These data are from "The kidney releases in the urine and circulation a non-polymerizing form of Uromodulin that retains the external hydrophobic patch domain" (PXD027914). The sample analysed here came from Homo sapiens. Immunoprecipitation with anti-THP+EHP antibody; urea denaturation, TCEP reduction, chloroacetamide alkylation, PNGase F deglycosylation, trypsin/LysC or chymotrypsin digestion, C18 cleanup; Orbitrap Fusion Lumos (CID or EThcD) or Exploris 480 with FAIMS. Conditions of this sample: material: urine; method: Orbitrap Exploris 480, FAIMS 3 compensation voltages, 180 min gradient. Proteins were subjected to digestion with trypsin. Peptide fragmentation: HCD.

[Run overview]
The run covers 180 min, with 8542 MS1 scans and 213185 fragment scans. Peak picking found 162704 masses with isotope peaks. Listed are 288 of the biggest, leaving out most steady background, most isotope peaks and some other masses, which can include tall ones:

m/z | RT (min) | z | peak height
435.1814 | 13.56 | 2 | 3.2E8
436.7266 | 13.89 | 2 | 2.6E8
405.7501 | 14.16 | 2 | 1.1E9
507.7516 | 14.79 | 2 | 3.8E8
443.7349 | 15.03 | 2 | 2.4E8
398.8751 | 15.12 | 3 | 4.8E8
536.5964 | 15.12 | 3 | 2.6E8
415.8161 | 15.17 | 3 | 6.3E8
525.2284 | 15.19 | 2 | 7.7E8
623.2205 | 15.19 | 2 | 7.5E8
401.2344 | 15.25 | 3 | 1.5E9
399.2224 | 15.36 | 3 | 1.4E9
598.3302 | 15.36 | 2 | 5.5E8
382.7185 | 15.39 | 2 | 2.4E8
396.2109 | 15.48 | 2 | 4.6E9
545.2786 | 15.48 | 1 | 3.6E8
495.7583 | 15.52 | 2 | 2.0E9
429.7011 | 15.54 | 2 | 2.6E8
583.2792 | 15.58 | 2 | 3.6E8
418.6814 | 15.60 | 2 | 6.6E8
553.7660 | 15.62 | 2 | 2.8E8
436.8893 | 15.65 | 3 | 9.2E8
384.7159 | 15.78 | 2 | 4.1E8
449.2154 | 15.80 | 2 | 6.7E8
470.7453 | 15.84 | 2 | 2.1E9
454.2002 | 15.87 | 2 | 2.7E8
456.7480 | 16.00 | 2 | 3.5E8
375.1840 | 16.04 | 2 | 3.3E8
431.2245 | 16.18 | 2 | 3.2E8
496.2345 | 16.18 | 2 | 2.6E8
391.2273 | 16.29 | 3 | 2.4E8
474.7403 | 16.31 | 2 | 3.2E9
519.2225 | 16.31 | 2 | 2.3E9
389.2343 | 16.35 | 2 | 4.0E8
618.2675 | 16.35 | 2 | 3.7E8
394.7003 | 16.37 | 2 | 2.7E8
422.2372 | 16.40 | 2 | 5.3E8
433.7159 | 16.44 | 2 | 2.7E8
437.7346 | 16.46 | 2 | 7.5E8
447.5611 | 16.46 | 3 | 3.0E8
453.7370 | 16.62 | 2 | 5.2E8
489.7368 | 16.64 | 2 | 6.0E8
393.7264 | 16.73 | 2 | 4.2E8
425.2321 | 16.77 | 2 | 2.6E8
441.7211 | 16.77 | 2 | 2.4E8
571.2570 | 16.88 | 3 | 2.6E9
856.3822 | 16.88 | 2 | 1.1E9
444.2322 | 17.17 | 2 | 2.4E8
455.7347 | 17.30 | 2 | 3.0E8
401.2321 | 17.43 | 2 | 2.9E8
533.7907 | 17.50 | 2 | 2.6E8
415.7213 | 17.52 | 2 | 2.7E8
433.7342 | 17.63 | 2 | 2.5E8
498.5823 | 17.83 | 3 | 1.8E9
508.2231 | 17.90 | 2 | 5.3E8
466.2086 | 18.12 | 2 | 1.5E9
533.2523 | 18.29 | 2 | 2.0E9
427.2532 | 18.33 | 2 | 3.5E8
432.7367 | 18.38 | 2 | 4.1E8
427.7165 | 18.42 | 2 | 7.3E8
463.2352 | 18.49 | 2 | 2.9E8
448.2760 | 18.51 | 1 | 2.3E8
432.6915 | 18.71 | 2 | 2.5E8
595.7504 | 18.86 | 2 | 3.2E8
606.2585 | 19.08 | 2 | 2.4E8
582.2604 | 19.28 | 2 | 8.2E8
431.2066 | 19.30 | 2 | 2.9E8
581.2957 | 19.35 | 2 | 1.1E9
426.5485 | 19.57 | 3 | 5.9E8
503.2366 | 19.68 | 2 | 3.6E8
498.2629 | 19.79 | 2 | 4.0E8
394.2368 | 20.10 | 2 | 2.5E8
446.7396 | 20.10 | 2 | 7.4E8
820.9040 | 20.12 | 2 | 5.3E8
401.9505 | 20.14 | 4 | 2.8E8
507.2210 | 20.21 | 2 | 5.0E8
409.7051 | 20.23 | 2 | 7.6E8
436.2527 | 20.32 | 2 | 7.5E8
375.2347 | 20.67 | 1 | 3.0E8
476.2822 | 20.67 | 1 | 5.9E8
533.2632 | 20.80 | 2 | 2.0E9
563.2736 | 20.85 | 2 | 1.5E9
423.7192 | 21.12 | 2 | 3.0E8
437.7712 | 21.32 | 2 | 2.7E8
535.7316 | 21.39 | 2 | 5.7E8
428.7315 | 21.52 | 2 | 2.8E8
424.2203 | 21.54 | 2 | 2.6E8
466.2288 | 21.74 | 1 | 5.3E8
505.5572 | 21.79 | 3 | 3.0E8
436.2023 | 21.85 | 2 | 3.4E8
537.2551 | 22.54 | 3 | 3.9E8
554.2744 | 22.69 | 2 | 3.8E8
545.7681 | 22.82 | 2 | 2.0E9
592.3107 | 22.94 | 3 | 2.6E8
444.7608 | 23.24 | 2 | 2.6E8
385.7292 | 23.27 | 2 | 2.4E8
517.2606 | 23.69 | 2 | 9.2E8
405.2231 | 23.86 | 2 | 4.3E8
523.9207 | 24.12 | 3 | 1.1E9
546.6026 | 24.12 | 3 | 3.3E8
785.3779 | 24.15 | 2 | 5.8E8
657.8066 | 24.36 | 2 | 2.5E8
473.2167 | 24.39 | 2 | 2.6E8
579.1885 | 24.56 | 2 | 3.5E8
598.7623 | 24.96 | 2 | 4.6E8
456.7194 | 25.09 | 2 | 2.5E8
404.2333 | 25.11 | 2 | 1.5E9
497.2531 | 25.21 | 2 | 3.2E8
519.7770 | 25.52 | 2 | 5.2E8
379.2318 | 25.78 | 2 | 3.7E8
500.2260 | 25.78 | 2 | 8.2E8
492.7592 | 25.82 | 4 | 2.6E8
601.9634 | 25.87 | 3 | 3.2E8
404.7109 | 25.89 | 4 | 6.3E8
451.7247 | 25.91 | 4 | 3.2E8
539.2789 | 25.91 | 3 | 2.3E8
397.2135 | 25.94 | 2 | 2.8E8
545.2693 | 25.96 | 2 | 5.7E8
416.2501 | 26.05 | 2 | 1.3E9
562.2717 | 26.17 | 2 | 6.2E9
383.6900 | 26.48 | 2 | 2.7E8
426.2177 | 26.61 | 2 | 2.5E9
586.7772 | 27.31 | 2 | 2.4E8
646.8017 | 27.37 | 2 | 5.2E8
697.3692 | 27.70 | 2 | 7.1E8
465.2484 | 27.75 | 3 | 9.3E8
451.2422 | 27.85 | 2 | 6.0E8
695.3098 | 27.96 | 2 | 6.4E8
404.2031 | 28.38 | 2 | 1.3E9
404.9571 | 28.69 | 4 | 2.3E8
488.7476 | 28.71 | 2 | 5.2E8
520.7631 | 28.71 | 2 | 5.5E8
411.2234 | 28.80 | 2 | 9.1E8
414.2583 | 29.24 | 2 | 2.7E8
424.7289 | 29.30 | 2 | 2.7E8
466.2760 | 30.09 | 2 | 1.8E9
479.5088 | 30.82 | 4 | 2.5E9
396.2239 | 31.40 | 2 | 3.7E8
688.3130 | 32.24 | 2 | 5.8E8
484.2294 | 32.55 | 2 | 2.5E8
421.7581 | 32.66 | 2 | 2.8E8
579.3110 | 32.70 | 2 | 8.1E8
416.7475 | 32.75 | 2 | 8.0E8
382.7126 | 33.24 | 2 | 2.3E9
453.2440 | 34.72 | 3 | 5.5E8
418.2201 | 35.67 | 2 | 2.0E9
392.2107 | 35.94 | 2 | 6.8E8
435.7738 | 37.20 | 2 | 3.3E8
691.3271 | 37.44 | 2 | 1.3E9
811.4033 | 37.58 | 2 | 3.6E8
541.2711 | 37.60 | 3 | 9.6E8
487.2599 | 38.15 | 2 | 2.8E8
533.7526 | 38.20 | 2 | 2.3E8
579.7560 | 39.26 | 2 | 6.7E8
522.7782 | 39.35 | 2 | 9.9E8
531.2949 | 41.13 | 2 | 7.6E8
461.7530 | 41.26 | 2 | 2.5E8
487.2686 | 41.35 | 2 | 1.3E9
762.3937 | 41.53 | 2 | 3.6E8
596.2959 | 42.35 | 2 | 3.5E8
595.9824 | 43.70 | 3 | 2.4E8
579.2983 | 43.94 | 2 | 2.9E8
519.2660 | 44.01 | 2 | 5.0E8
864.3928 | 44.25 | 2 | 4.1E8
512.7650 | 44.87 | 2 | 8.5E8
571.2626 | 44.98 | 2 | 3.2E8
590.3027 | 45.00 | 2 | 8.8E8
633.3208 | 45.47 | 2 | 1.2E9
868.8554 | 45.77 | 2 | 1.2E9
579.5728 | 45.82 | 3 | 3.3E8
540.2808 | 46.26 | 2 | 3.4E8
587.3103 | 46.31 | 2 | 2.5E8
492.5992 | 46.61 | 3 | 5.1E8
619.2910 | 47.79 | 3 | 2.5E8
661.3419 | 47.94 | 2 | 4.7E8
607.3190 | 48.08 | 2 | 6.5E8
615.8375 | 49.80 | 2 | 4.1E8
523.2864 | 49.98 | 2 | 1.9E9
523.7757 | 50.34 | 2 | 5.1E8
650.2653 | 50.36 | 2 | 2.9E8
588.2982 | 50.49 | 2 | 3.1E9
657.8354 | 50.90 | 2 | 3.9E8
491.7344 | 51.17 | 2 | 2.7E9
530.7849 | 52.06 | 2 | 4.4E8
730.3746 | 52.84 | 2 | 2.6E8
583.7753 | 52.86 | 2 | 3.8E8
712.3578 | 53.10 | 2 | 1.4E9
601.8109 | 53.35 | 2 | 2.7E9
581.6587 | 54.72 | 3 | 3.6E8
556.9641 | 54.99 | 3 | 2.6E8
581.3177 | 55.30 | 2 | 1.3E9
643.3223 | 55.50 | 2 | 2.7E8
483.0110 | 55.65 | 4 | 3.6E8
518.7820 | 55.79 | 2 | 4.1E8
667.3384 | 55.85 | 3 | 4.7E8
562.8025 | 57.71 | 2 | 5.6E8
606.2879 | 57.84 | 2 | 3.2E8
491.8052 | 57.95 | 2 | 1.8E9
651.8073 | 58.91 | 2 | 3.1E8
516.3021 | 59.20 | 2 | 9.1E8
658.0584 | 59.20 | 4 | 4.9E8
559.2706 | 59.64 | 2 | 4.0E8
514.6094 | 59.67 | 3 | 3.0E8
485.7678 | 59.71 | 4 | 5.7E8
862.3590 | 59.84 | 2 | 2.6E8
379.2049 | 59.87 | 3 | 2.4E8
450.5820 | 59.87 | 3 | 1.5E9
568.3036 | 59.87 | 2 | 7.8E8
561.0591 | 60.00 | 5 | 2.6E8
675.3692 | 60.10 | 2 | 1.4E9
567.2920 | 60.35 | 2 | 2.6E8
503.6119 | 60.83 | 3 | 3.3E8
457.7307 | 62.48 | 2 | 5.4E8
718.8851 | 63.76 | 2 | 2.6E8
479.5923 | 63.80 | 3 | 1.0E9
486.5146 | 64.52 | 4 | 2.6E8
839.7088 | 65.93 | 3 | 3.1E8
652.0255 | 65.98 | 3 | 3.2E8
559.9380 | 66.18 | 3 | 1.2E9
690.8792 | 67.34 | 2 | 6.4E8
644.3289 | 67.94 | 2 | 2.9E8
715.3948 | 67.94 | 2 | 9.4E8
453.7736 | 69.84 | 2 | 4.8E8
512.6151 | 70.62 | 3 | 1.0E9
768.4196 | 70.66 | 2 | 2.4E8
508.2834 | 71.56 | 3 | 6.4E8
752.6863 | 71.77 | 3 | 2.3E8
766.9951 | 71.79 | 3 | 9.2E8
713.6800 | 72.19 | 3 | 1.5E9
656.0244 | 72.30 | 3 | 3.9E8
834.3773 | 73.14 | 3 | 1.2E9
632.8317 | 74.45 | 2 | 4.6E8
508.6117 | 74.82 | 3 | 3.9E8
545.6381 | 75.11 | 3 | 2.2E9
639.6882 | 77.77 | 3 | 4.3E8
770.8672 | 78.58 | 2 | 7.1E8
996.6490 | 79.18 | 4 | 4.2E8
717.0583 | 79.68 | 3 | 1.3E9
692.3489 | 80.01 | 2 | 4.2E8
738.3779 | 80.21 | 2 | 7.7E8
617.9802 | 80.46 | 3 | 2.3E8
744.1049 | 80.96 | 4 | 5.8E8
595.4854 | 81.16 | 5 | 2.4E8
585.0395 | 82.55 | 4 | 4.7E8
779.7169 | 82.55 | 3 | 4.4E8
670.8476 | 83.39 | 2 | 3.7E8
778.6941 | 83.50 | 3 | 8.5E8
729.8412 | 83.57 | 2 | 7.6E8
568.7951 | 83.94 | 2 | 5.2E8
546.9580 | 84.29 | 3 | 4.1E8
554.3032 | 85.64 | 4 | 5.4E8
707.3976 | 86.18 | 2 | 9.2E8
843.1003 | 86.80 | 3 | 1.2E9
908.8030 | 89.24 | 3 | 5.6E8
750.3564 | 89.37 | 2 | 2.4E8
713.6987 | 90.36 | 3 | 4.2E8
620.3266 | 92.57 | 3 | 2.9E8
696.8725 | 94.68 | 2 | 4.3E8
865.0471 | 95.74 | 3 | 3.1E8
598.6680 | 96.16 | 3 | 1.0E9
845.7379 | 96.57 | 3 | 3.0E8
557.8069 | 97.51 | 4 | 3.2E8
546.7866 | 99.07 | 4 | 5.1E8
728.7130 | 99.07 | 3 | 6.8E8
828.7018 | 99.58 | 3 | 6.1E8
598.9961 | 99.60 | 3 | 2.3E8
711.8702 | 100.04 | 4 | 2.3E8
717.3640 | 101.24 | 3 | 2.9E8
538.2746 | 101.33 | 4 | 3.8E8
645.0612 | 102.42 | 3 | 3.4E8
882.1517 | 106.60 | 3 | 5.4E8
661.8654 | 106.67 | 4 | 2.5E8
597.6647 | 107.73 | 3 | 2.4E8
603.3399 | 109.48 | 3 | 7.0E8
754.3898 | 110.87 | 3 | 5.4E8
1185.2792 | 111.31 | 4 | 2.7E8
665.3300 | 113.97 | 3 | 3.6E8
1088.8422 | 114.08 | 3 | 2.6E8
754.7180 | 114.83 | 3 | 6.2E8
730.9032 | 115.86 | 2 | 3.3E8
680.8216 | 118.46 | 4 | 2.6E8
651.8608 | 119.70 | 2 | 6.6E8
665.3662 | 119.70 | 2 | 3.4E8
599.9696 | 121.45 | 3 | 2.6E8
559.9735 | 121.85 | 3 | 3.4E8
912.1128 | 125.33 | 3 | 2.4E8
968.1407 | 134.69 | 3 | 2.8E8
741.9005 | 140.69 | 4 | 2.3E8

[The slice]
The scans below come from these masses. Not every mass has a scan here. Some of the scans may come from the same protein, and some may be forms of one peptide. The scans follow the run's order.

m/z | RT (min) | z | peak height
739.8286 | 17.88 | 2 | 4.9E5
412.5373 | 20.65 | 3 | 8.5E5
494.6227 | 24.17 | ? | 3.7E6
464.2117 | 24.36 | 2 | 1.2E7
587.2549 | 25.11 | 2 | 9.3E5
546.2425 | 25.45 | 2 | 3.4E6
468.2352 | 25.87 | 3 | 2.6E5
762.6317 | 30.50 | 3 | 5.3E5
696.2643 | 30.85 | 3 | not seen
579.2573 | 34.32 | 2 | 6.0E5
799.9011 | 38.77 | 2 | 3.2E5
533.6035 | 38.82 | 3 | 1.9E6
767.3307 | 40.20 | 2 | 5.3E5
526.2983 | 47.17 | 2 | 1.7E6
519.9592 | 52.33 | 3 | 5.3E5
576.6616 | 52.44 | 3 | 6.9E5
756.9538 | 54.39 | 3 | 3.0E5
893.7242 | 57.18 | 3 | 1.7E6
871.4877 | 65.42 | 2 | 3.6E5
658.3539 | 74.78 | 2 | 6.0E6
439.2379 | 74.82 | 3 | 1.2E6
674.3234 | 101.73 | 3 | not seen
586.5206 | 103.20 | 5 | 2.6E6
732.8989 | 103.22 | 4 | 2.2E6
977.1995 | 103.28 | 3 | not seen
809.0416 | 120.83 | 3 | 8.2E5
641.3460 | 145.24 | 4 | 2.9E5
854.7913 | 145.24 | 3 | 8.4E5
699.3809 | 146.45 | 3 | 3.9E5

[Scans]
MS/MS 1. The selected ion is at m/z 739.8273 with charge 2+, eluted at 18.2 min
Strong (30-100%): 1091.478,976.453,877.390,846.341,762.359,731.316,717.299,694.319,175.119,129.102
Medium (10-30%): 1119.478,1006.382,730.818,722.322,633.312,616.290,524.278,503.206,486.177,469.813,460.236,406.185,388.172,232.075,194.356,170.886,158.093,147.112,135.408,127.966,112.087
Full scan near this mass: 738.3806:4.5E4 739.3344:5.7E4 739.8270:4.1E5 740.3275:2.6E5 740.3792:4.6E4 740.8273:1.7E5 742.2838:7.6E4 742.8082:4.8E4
Peptide: AC[Carbamidomethyl]RDVDEC[Carbamidomethyl]LQGR, probability 0.99
Explained peaks:
R-17 immonium	112.087
y1-17	158.093
y1	175.119
b2	232.075
b3	388.172
b4-17	486.177
b4	503.206
y5-17	616.290
y5	633.312
b6	717.299
precursor-18^2	730.818
precursor-17^2	731.316
y6	762.359
b7	846.341
y7	877.390
y8	976.453
b8	1006.382
y9	1091.478
b9	1119.478

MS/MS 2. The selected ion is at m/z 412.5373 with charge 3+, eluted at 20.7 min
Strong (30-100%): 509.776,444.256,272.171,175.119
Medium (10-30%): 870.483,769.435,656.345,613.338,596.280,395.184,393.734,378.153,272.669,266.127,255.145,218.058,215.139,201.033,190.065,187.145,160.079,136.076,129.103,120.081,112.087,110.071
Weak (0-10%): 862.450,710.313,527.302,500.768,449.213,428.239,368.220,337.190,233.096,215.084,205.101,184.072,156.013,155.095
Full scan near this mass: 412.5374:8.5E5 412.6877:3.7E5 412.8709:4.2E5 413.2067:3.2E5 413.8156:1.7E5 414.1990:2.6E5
Peptide: GC[Carbamidomethyl]MTLEVNRR, probability 0.99
Explained peaks:
R-17 immonium	112.087
y1	175.119
int TL-28	187.145
a2	190.065
int MT-28	205.101
int MT-18	215.084
int TL	215.139
b2	218.058
int MT	233.096
y4^2	272.669
y5^2	337.190
y6^2	393.734
y3-17	428.239
y7^2	444.256
y8-18^2	500.768
y8^2	509.776
y4-17	527.302
y5-17	656.345
y6-17	769.435
y7-17	870.483

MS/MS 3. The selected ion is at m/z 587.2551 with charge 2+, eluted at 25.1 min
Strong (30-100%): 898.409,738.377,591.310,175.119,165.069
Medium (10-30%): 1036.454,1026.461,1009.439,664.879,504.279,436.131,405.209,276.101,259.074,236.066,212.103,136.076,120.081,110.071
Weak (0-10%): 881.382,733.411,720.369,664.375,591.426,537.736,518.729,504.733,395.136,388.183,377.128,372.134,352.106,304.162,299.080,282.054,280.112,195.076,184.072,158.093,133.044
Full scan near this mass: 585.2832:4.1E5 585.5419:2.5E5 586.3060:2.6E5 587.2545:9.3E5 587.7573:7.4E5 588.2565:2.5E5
Peptide: M[Oxidation]QC[Carbamidomethyl]FSVTER, probability 0.99
Explained peaks:
F immonium	120.081
C(cam) immonium	133.044
y1-17	158.093
y1	175.119
b2-64	212.103
b2-17	259.074
b2	276.101
y2	304.162
b3-64	372.134
int C[Carbamidomethyl]FS-18	377.128
y3-17	388.183
int C[Carbamidomethyl]FS	395.136
y3	405.209
b3	436.131
y4	504.279
y8-18^2	504.733
y5	591.310
y6-18	720.369
y6	738.377
y7-17	881.382
y7	898.409
y8-17	1009.439
y8	1026.461

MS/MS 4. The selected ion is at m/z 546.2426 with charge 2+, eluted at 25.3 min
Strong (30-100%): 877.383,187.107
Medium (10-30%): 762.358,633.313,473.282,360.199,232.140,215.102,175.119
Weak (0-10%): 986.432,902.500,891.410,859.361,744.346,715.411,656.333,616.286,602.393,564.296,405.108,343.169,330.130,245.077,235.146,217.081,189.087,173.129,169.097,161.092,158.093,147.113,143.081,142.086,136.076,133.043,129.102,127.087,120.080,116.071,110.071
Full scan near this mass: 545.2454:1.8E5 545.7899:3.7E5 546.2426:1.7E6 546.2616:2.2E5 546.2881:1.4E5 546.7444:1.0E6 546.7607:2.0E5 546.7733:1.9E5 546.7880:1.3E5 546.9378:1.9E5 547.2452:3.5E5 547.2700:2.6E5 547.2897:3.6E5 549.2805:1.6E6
Relative to scan 1, this peptide measures about 387.17 Da lighter. Shared peaks include scan 1's y1, y5, y6 and y7. Shifted by that mass: that scan's b6 to 330.130 (b3 here).
Peptide: DVDEC[Carbamidomethyl]LQGR, probability 0.99
Explained peaks:
C(cam) immonium	133.043
y1-17	158.093
y1	175.119
a2	187.107
b2	215.102
int DE-28	217.081
y2	232.140
int DE	245.077
b3	330.130
y3-17	343.169
y3	360.199
int DEC[Carbamidomethyl]	405.108
y4	473.282
y5-17	616.286
y5	633.313
y6-18	744.346
y6	762.358
y7	877.383

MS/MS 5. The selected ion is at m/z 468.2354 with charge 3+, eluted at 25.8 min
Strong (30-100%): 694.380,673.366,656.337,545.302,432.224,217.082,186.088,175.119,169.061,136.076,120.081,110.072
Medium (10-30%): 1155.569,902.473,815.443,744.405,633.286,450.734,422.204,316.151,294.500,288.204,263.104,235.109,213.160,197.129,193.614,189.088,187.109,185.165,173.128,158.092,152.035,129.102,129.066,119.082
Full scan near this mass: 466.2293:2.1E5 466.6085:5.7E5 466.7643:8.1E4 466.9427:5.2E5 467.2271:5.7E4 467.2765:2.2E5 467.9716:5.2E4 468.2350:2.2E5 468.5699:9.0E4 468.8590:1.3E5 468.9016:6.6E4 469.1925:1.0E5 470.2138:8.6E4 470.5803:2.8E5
Peptide: GQSEVSAAQLQER, probability 0.99
Explained peaks:
a2	158.092
b2-17	169.061
y1	175.119
b2	186.088
int VS	187.109
int SE-28	189.088
int SE	217.082
int SEV	316.151
y3	432.224
y4	545.302
y5-17	656.337
y5	673.366
y6	744.405
y7	815.443
y8	902.473

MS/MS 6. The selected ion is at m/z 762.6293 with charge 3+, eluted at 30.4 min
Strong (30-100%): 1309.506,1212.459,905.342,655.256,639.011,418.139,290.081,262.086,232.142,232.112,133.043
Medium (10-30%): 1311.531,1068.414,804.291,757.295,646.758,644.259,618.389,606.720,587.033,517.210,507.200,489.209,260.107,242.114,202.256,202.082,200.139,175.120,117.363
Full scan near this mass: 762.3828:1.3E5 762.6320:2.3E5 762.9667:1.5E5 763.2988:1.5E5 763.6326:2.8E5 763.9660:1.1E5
Peptide: C[Carbamidomethyl]EQVC[Carbamidomethyl]VNSPGSYTC[Carbamidomethyl]HC[Carbamidomethyl]DGR, probability 0.99
Explained peaks:
a1	133.043
y1	175.120
int NS	202.082
int VC[Carbamidomethyl]-28	232.112
y2	232.142
int SPG	242.114
int VC[Carbamidomethyl]	260.107
a2	262.086
b2	290.081
b3	418.139
y4	507.200
b4	517.210
y5	644.259
y11^2	655.256
y6	804.291
y7	905.342
y10	1212.459
y11	1309.506

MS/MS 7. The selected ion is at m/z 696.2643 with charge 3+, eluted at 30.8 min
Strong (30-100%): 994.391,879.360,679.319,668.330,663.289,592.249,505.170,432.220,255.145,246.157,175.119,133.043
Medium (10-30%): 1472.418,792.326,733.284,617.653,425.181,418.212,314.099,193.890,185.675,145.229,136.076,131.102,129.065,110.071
Peptide: TC[Carbamidomethyl]QDIDEC[Carbamidomethyl]ADSEAC[Carbamidomethyl]GEAR, probability 0.99
Explained peaks:
C(cam) immonium	133.043
y1	175.119
y2	246.157
y4	432.220
b4	505.170
y5	592.249
y6	663.289
b6	733.284
y7	792.326
y8	879.360
y9	994.391

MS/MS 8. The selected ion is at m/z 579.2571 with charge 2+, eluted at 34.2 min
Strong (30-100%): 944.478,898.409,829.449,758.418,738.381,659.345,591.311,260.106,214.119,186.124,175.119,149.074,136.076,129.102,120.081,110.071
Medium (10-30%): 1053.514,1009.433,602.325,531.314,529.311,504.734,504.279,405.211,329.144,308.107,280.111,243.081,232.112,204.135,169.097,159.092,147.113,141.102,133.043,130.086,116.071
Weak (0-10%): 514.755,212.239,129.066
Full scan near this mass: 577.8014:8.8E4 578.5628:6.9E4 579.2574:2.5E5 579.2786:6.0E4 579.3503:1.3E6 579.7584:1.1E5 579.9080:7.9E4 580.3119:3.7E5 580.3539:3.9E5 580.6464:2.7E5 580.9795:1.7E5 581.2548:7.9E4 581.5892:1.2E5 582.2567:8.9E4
Relative to scan 3, this peptide measures about 16.00 Da lighter. Shared peaks include that scan's y1, y3, y4, y5, y6 and y7. Moved by the same mass: scan 3's b2 to 260.106.
Peptide: MQC[Carbamidomethyl]FSVTER, probability 0.99
Explained peaks:
F immonium	120.081
C(cam) immonium	133.043
y1	175.119
a2	232.112
b2-17	243.081
b2	260.106
y3	405.211
y4	504.279
y8-18^2	504.734
y5	591.311
y6	738.381
y7	898.409
y8-17	1009.433

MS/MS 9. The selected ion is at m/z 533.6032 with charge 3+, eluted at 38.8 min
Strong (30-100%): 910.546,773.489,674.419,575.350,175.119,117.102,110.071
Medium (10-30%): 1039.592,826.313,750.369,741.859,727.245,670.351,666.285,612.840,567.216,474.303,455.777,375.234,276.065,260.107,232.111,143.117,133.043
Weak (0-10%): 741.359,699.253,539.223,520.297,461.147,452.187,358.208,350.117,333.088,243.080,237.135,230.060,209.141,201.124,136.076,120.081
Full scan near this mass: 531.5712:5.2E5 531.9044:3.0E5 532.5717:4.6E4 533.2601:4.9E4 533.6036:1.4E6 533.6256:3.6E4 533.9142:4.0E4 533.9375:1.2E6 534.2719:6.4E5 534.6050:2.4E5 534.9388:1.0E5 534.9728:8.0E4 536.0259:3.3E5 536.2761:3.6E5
Peptide: VC[Carbamidomethyl]DGQEHVVTVSLR, probability 0.99
Explained peaks:
H immonium	110.071
C(cam) immonium	133.043
y1	175.119
int VT	201.124
int HV-28	209.141
a2	232.111
int HV	237.135
b2	260.107
int C[Carbamidomethyl]D	276.065
int C[Carbamidomethyl]DG	333.088
y3-17	358.208
y3	375.234
int GQEH	452.187
y8^2	455.777
int C[Carbamidomethyl]DGQ	461.147
y4	474.303
y9^2	520.297
y5	575.350
y11^2	612.840
y12^2	670.351
y6	674.419
y13-18^2	741.359
y13-17^2	741.859
y13^2	750.369
y7	773.489
b7	826.313
y8	910.546
y9	1039.592

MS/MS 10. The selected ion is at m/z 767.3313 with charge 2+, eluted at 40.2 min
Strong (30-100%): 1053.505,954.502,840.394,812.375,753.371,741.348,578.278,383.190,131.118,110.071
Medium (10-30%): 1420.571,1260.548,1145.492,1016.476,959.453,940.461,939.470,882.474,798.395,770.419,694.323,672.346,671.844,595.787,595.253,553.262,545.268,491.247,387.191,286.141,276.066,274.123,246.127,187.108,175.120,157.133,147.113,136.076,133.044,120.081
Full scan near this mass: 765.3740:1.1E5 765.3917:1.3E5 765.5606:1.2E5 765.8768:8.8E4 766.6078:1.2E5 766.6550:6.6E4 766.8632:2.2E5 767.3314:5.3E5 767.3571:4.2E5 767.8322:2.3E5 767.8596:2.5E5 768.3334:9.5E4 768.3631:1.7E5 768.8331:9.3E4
Peptide: LC[Carbamidomethyl]DEGFAYSSQEK, probability 0.99
Explained peaks:
F immonium	120.081
C(cam) immonium	133.044
Y immonium	136.076
y1	147.113
a2	246.127
b2	274.123
y3-17	387.191
y4	491.247
y5	578.278
y6	741.348
y7	812.375
y8	959.453
y9	1016.476
y10	1145.492
y11	1260.548
y12	1420.571

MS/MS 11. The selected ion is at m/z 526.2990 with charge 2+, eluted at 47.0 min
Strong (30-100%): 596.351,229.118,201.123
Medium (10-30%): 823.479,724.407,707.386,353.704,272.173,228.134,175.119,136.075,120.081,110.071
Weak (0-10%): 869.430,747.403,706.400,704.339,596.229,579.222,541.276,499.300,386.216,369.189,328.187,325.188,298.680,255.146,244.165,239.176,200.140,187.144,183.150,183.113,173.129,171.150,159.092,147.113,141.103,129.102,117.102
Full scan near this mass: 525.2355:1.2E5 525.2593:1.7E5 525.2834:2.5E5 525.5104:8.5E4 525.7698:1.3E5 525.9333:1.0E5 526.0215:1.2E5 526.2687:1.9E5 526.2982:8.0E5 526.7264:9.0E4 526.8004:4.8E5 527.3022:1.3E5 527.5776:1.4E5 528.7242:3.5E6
Peptide: DLVQPINPR, probability 0.99
Explained peaks:
y1	175.119
int VQ-28	200.140
a2	201.123
int VQ	228.134
b2	229.118
y2-17	255.146
y2	272.173
y5^2	298.680
int VQP	325.188
b3	328.187
y3-17	369.189
y3	386.216
y4	499.300
y5	596.351
y6-17	707.386
y6	724.407
y7	823.479

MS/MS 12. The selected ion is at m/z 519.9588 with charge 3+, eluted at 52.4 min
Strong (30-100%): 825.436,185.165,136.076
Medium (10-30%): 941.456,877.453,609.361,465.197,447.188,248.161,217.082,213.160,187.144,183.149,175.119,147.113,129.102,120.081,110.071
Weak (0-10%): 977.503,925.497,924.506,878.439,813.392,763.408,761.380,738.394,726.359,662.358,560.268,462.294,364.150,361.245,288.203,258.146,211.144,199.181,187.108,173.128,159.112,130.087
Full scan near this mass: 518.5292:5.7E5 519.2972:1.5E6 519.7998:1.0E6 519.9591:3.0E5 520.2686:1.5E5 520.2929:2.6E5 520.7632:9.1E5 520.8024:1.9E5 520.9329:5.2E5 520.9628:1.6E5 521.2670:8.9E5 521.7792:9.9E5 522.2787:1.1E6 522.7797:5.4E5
Peptide: PLSVALVDYHSTKK, probability 0.90
Explained peaks:
H immonium	110.071
y1-18	129.102
y1-17	130.087
Y immonium	136.076
y1	147.113
a2	183.149
b2	211.144
y6	763.408
y7	878.439
y8	977.503

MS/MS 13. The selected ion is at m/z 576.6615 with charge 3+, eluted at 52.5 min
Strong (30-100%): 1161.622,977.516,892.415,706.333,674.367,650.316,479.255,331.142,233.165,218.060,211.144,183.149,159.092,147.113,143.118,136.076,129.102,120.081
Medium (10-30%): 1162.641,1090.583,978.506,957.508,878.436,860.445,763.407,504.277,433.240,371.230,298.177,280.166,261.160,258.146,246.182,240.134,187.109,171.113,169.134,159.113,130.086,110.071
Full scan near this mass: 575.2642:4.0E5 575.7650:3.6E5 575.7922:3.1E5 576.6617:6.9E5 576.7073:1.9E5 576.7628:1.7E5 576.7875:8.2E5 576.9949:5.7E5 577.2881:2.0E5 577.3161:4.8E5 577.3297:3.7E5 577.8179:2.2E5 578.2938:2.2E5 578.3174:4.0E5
Relative to scan 12, the neutral mass is about 170.11 Da heavier. Recurring here: that scan's y1, y6, y7 and y8.
Peptide: AVPLSVALVDYHSTKK, probability 0.99
Explained peaks:
H immonium	110.071
y1-18	129.102
y1-17	130.086
Y immonium	136.076
a2	143.118
y1	147.113
b2	171.113
int SVA-18	240.134
int SVA	258.146
int PLS-18	280.166
int PLS	298.177
int LSVA	371.230
y12^2	674.367
y6	763.407
y7	878.436
y8	977.516
y9	1090.583
y10	1161.622
Probably co-isolated: IFWSDATQGK (2+, m/z 576.79): b2 261.160, y4 433.240, y5 504.277, y7 706.333, y8 892.415

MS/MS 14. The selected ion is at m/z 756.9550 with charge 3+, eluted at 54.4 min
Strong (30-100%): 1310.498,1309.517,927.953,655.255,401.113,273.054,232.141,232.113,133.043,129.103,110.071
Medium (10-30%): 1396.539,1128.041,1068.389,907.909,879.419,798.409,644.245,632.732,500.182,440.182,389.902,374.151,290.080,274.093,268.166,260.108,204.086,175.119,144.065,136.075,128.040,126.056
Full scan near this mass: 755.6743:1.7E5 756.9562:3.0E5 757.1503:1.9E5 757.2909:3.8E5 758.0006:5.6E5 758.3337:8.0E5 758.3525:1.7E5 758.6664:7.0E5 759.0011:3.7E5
Against scan 6, this peptide measures about 17.02 Da lighter. The peaks in common include that scan's y1, y2, y11 and y11^2. Shifted by that mass: scan 6's b2 to 273.054, b3 to 401.113, b4 to 500.182.
Peptide: C[Pyro-carbamidomethyl]EQVC[Carbamidomethyl]VNSPGSYTC[Carbamidomethyl]HC[Carbamidomethyl]DGR, probability 0.75
Explained peaks:
H immonium	110.071
C(cam) immonium	133.043
Y immonium	136.075
y1	175.119
int VC[Carbamidomethyl]-28	232.113
y2	232.141
int VC[Carbamidomethyl]	260.108
b2	273.054
int C[Carbamidomethyl]VN	374.151
b3	401.113
b4	500.182
y11^2	655.255
y8	1068.389
y11	1309.517
y12	1396.539

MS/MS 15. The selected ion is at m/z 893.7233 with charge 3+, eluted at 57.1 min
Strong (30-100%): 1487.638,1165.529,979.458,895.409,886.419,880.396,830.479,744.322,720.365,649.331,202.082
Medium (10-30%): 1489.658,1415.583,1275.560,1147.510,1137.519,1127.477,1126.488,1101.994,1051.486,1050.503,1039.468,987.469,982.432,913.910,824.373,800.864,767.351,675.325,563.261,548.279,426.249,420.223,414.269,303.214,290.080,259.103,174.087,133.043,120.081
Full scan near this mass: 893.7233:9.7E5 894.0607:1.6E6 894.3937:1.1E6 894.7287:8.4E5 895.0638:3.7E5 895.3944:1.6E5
Peptide: NSGFATC[Carbamidomethyl]VQNLPDQC[Carbamidomethyl]TPNPC[Carbamidomethyl]DRK, probability 0.90
Explained peaks:
F immonium	120.081
C(cam) immonium	133.043
a2	174.087
b2	202.082
b3	259.103
y2	303.214
y5	675.325
y12^2	744.322
y13^2	800.864
y7	886.419
y8	987.469
y18^2	1101.994
y9	1147.510
y10	1275.560
y12	1487.638

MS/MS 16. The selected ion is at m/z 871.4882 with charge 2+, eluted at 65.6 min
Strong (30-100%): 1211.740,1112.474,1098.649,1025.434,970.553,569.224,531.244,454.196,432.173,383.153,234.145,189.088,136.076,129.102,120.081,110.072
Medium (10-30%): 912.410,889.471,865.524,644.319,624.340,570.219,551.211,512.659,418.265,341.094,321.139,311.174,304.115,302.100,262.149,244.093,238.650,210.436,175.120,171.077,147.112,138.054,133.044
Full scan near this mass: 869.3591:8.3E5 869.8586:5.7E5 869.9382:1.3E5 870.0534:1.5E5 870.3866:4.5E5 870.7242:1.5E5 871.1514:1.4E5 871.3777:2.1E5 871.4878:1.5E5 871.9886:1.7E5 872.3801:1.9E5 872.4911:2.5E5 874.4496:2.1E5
Peptide: STDQVIKPVNLEALSK, probability 0.99
Explained peaks:
y1-18	129.102
y1	147.112
b2-18	171.077
b2	189.088
y2	234.145
b3	304.115
int PVN	311.174
y4	418.265
b4	432.173
b5	531.244
int PVNLEA	624.340
b6	644.319
y9	970.553
y10	1098.649
y11	1211.740

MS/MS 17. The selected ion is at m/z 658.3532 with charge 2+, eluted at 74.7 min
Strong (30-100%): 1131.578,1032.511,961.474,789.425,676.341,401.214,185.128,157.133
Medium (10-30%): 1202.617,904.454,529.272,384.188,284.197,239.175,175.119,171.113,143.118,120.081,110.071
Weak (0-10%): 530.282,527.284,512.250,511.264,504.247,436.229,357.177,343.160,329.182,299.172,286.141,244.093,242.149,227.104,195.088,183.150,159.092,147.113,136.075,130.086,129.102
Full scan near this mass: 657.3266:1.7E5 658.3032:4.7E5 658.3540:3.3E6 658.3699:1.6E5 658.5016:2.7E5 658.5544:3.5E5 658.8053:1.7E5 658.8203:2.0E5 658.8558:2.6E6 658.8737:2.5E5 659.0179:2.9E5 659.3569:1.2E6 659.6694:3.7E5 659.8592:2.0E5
Peptide: IAVAGDLFQPER, probability 0.99
Explained peaks:
F immonium	120.081
int AV-28	143.118
a2	157.133
int AV	171.113
y1	175.119
b2	185.128
int PE	227.104
int AVA	242.149
int AGD	244.093
b3	284.197
int GDL	286.141
int AVAG	299.172
int VAGD	343.160
int AGDL	357.177
y3-17	384.188
y3	401.214
int DLFQ	504.247
y4-18	511.264
y4-17	512.250
b6	527.284
y4	529.272
y5	676.341
y6	789.425
y7	904.454
y8	961.474
y9	1032.511
y10	1131.578
y11	1202.617

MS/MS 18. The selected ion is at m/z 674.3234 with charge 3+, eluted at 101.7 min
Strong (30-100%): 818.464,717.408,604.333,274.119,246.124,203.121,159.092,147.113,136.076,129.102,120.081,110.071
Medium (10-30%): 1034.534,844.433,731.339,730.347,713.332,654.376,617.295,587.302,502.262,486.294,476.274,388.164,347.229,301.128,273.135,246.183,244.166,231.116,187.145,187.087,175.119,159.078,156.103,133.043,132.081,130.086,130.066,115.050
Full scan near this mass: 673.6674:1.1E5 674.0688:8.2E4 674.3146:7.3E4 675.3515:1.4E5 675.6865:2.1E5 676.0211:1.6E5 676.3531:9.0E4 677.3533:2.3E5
Peptide: SWNWLNGEDTTIQETVK, probability 0.99
Explained peaks:
y1-18	129.102
y1-17	130.086
y1	147.113
W immonium	159.092
a2	246.124
y2	246.183
b2	274.119
y3	347.229
b3	388.164
y4	476.274
y5-17	587.302
y5	604.333
y6	717.408
y7	818.464
y9	1034.534

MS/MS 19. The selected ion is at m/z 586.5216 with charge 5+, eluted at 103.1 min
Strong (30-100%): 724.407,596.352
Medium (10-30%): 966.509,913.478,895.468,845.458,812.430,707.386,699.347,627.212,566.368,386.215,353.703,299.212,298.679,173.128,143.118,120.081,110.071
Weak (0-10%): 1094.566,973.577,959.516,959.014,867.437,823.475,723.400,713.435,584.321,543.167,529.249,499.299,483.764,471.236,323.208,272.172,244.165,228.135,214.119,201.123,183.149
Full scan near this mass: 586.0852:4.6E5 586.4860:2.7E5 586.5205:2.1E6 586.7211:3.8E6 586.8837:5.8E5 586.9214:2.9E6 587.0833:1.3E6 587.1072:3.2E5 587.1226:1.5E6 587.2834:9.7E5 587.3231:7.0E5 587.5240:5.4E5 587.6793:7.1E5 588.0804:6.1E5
Relative to scan 11, this peptide measures about 1876.99 Da heavier. Shared peaks include that scan's y2, y3, y4, y5, y5^2, y6 and y7.
Peptide: GLYHLN[Deamidated]LTVGGIPFHEKDLVQPINPR, probability 0.90
Explained peaks:
H immonium	110.071
F immonium	120.081
a2	143.118
int TV-28	173.128
int TV	201.123
int VGG	214.119
int VQ	228.135
y2	272.172
y5^2	298.679
y3	386.215
b4	471.236
y4	499.299
b5	584.321
y5	596.352
b6	699.347
y6-17	707.386
y12^2	723.400
y6	724.407
b7	812.430
y7	823.475
y14^2	845.458
b8-18	895.468
b8	913.478
y17^2	959.014
y17^2 iso1	959.516

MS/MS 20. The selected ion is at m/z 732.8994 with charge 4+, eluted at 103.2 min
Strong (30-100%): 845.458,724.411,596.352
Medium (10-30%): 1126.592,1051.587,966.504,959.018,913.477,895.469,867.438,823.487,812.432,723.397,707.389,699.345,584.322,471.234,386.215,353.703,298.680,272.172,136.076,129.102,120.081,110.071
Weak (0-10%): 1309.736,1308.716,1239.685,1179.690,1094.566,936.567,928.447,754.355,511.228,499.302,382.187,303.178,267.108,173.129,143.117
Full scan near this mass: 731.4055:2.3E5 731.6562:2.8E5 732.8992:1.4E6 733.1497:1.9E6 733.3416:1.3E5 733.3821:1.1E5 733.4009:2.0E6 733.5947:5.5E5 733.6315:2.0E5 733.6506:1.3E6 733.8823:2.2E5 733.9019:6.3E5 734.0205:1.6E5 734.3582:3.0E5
Same neutral mass as scan 19, at another charge and at about the same time. Shared peaks include that scan's y4, y5, y5^2, y6, y7, y12^2, y14^2 and y17^2.
Peptide: GLYHLN[Deamidated]LTVGGIPFHEKDLVQPINPR, probability 0.99
Explained peaks:
H immonium	110.071
F immonium	120.081
Y immonium	136.076
a2	143.117
int HE	267.108
y2	272.172
y5^2	298.680
int PFH	382.187
y3	386.215
b4	471.234
y4	499.302
int PFHE	511.228
b5	584.322
y5	596.352
b6	699.345
y6-17	707.389
y12^2	723.397
y6	724.411
int PFHEKD	754.355
b7	812.432
y7	823.487
y14^2	845.458
b8-18	895.469
b8	913.477
y8	936.567
y17^2	959.018
y9	1051.587
b20-17^2	1094.566
b11	1126.592
y10	1179.690
b12	1239.685
y11	1308.716

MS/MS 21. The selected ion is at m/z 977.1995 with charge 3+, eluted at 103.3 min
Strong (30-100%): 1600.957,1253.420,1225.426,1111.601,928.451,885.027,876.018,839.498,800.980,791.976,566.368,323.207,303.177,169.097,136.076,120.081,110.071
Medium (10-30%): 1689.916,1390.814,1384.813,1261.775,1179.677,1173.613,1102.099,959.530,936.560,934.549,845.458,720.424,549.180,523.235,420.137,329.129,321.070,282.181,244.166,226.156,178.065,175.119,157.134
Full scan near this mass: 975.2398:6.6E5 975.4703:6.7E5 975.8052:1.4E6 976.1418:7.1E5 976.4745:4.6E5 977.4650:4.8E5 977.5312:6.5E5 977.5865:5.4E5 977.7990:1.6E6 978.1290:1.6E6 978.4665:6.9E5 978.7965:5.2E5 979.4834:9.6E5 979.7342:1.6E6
Peptide: GLYHLN[Deamidated]LTVGGIPFHEKDLVQPINPR via the M+1 peak, probability 0.20; alternatively GLYHLNLTVGGIPFHEKDLVQPINPR via the M+2 peak, probability 0.15
Explained peaks, assuming the first:
H immonium	110.071
F immonium	120.081
Y immonium	136.076
y1	175.119
y14^2	845.458
y8	936.560
y10	1179.677
y14	1689.916

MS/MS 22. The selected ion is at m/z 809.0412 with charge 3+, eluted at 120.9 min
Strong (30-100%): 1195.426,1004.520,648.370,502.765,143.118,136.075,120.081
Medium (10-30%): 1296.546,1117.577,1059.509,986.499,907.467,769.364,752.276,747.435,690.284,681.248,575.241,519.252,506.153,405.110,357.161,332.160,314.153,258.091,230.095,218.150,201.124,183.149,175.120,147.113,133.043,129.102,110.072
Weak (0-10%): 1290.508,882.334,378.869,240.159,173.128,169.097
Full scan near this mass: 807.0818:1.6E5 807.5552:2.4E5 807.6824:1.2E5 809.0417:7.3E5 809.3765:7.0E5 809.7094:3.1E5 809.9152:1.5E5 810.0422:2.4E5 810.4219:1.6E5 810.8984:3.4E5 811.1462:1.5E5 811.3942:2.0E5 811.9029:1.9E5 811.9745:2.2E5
Peptide: LSQDMDTC[Carbamidomethyl]EDILPC[Carbamidomethyl]VPFSVAK, probability 0.99
Explained peaks:
F immonium	120.081
y1-18	129.102
C(cam) immonium	133.043
y1	147.113
a2	173.128
b2	201.124
y2	218.150
int PC[Carbamidomethyl]-28	230.095
int PC[Carbamidomethyl]	258.091
int PFS	332.160
int PC[Carbamidomethyl]V	357.161
int C[Carbamidomethyl]ED	405.110
y9^2	502.765
int DTC[Carbamidomethyl]E	506.153
b5	575.241
y6	648.370
b6	690.284
y7	747.435
y8	907.467
y9-18	986.499
y9	1004.520
b10	1195.426
b11-18	1290.508

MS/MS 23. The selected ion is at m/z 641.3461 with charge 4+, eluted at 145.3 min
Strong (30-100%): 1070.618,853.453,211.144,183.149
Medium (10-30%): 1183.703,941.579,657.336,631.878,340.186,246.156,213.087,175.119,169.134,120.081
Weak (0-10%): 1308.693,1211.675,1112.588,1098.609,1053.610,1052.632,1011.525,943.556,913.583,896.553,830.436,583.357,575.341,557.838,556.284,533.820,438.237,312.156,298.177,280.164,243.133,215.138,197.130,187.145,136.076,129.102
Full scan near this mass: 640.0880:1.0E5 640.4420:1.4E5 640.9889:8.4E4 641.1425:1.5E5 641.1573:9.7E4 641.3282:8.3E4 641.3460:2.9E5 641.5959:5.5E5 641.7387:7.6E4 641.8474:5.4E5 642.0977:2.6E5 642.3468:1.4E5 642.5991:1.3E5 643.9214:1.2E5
Peptide: SPVLTFAGGLPDVPVTSAPVTAFYR, probability 0.90
Explained peaks:
F immonium	120.081
Y immonium	136.076
y1	175.119
y3^2	243.133
int PVT-18	280.164
int PVT	298.177
int PDV	312.156
y4	556.284
y5	657.336
b9	830.436
y7	853.453
y9	1011.525
y10	1112.588
y12	1308.693

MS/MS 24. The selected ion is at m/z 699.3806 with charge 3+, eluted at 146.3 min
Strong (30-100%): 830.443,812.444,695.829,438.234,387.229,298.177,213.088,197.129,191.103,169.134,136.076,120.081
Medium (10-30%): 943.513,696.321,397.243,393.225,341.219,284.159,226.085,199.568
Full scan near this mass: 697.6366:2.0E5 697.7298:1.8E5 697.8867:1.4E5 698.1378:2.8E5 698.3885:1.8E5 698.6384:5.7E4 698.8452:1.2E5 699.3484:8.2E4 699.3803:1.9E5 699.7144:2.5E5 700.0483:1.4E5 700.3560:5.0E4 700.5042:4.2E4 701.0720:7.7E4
Peptide: SPVLTFAGGLPDVPVTSAPVTA, probability 0.90
Explained peaks:
F immonium	120.081
int PV-28	169.134
y2	191.103
int PV	197.129
int PD	213.088
b3	284.159
int PVT	298.177
y4	387.229
b4	397.243
b9-18	812.444
b9	830.443
b10	943.513

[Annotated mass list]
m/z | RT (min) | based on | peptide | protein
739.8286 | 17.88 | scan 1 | AC[Carbamidomethyl]RDVDEC[Carbamidomethyl]LQGR | GAS6
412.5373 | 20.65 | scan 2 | GC[Carbamidomethyl]MTLEVNRR | GAS6
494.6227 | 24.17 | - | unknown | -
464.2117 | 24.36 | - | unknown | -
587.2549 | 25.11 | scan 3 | M[Oxidation]QC[Carbamidomethyl]FSVTER | GAS6
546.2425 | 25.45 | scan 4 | DVDEC[Carbamidomethyl]LQGR | GAS6
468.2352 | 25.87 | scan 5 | GQSEVSAAQLQER | GAS6
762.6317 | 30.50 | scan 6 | C[Carbamidomethyl]EQVC[Carbamidomethyl]VNSPGSYTC[Carbamidomethyl]HC[Carbamidomethyl]DGR | GAS6
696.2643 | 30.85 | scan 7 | TC[Carbamidomethyl]QDIDEC[Carbamidomethyl]ADSEAC[Carbamidomethyl]GEAR | GAS6
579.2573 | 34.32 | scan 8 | MQC[Carbamidomethyl]FSVTER | GAS6
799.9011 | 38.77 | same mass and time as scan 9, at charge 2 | VC[Carbamidomethyl]DGQEHVVTVSLR | GAS6
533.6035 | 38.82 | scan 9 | VC[Carbamidomethyl]DGQEHVVTVSLR | GAS6
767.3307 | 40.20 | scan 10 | LC[Carbamidomethyl]DEGFAYSSQEK | GAS6
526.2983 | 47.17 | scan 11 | DLVQPINPR | GAS6
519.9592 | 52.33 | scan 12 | PLSVALVDYHSTKK | GAS6
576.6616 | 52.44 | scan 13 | AVPLSVALVDYHSTKK | GAS6
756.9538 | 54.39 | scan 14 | C[Pyro-carbamidomethyl]EQVC[Carbamidomethyl]VNSPGSYTC[Carbamidomethyl]HC[Carbamidomethyl]DGR (uncertain) | GAS6, if the peptide is right
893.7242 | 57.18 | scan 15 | NSGFATC[Carbamidomethyl]VQNLPDQC[Carbamidomethyl]TPNPC[Carbamidomethyl]DRK | GAS6
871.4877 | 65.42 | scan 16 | STDQVIKPVNLEALSK | TPST2
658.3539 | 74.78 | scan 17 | IAVAGDLFQPER | GAS6
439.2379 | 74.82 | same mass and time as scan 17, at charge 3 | IAVAGDLFQPER | GAS6
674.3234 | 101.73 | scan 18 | SWNWLNGEDTTIQETVK | GAS6
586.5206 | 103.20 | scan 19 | GLYHLN[Deamidated]LTVGGIPFHEKDLVQPINPR | GAS6
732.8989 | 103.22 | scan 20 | GLYHLN[Deamidated]LTVGGIPFHEKDLVQPINPR | GAS6
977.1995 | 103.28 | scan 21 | GLYHLN[Deamidated]LTVGGIPFHEKDLVQPINPR via the M+1 peak (only a guess) | GAS6, if the peptide is right
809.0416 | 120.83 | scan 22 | LSQDMDTC[Carbamidomethyl]EDILPC[Carbamidomethyl]VPFSVAK | GAS6
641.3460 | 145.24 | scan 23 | SPVLTFAGGLPDVPVTSAPVTAFYR | GAS6
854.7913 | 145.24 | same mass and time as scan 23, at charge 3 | SPVLTFAGGLPDVPVTSAPVTAFYR | GAS6
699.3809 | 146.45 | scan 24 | SPVLTFAGGLPDVPVTSAPVTA | GAS6

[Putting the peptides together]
- Scans 1, 2, 3, 4, 5, 6, 7, 8, 9, 10, 11, 12, 13, 15, 17, 18, 19, 20, 22, 23 and 24: 19 peptides of Growth arrest-specific protein 6 (GAS6, Q14393). These scans cover residues 106-128, 194-211, 222-265, 270-290, 403-440, 447-463, 468-476, 532-547, 569-582, 595-607 and 617-651 of its 678 residues. Scans 14 and 21 may belong here too.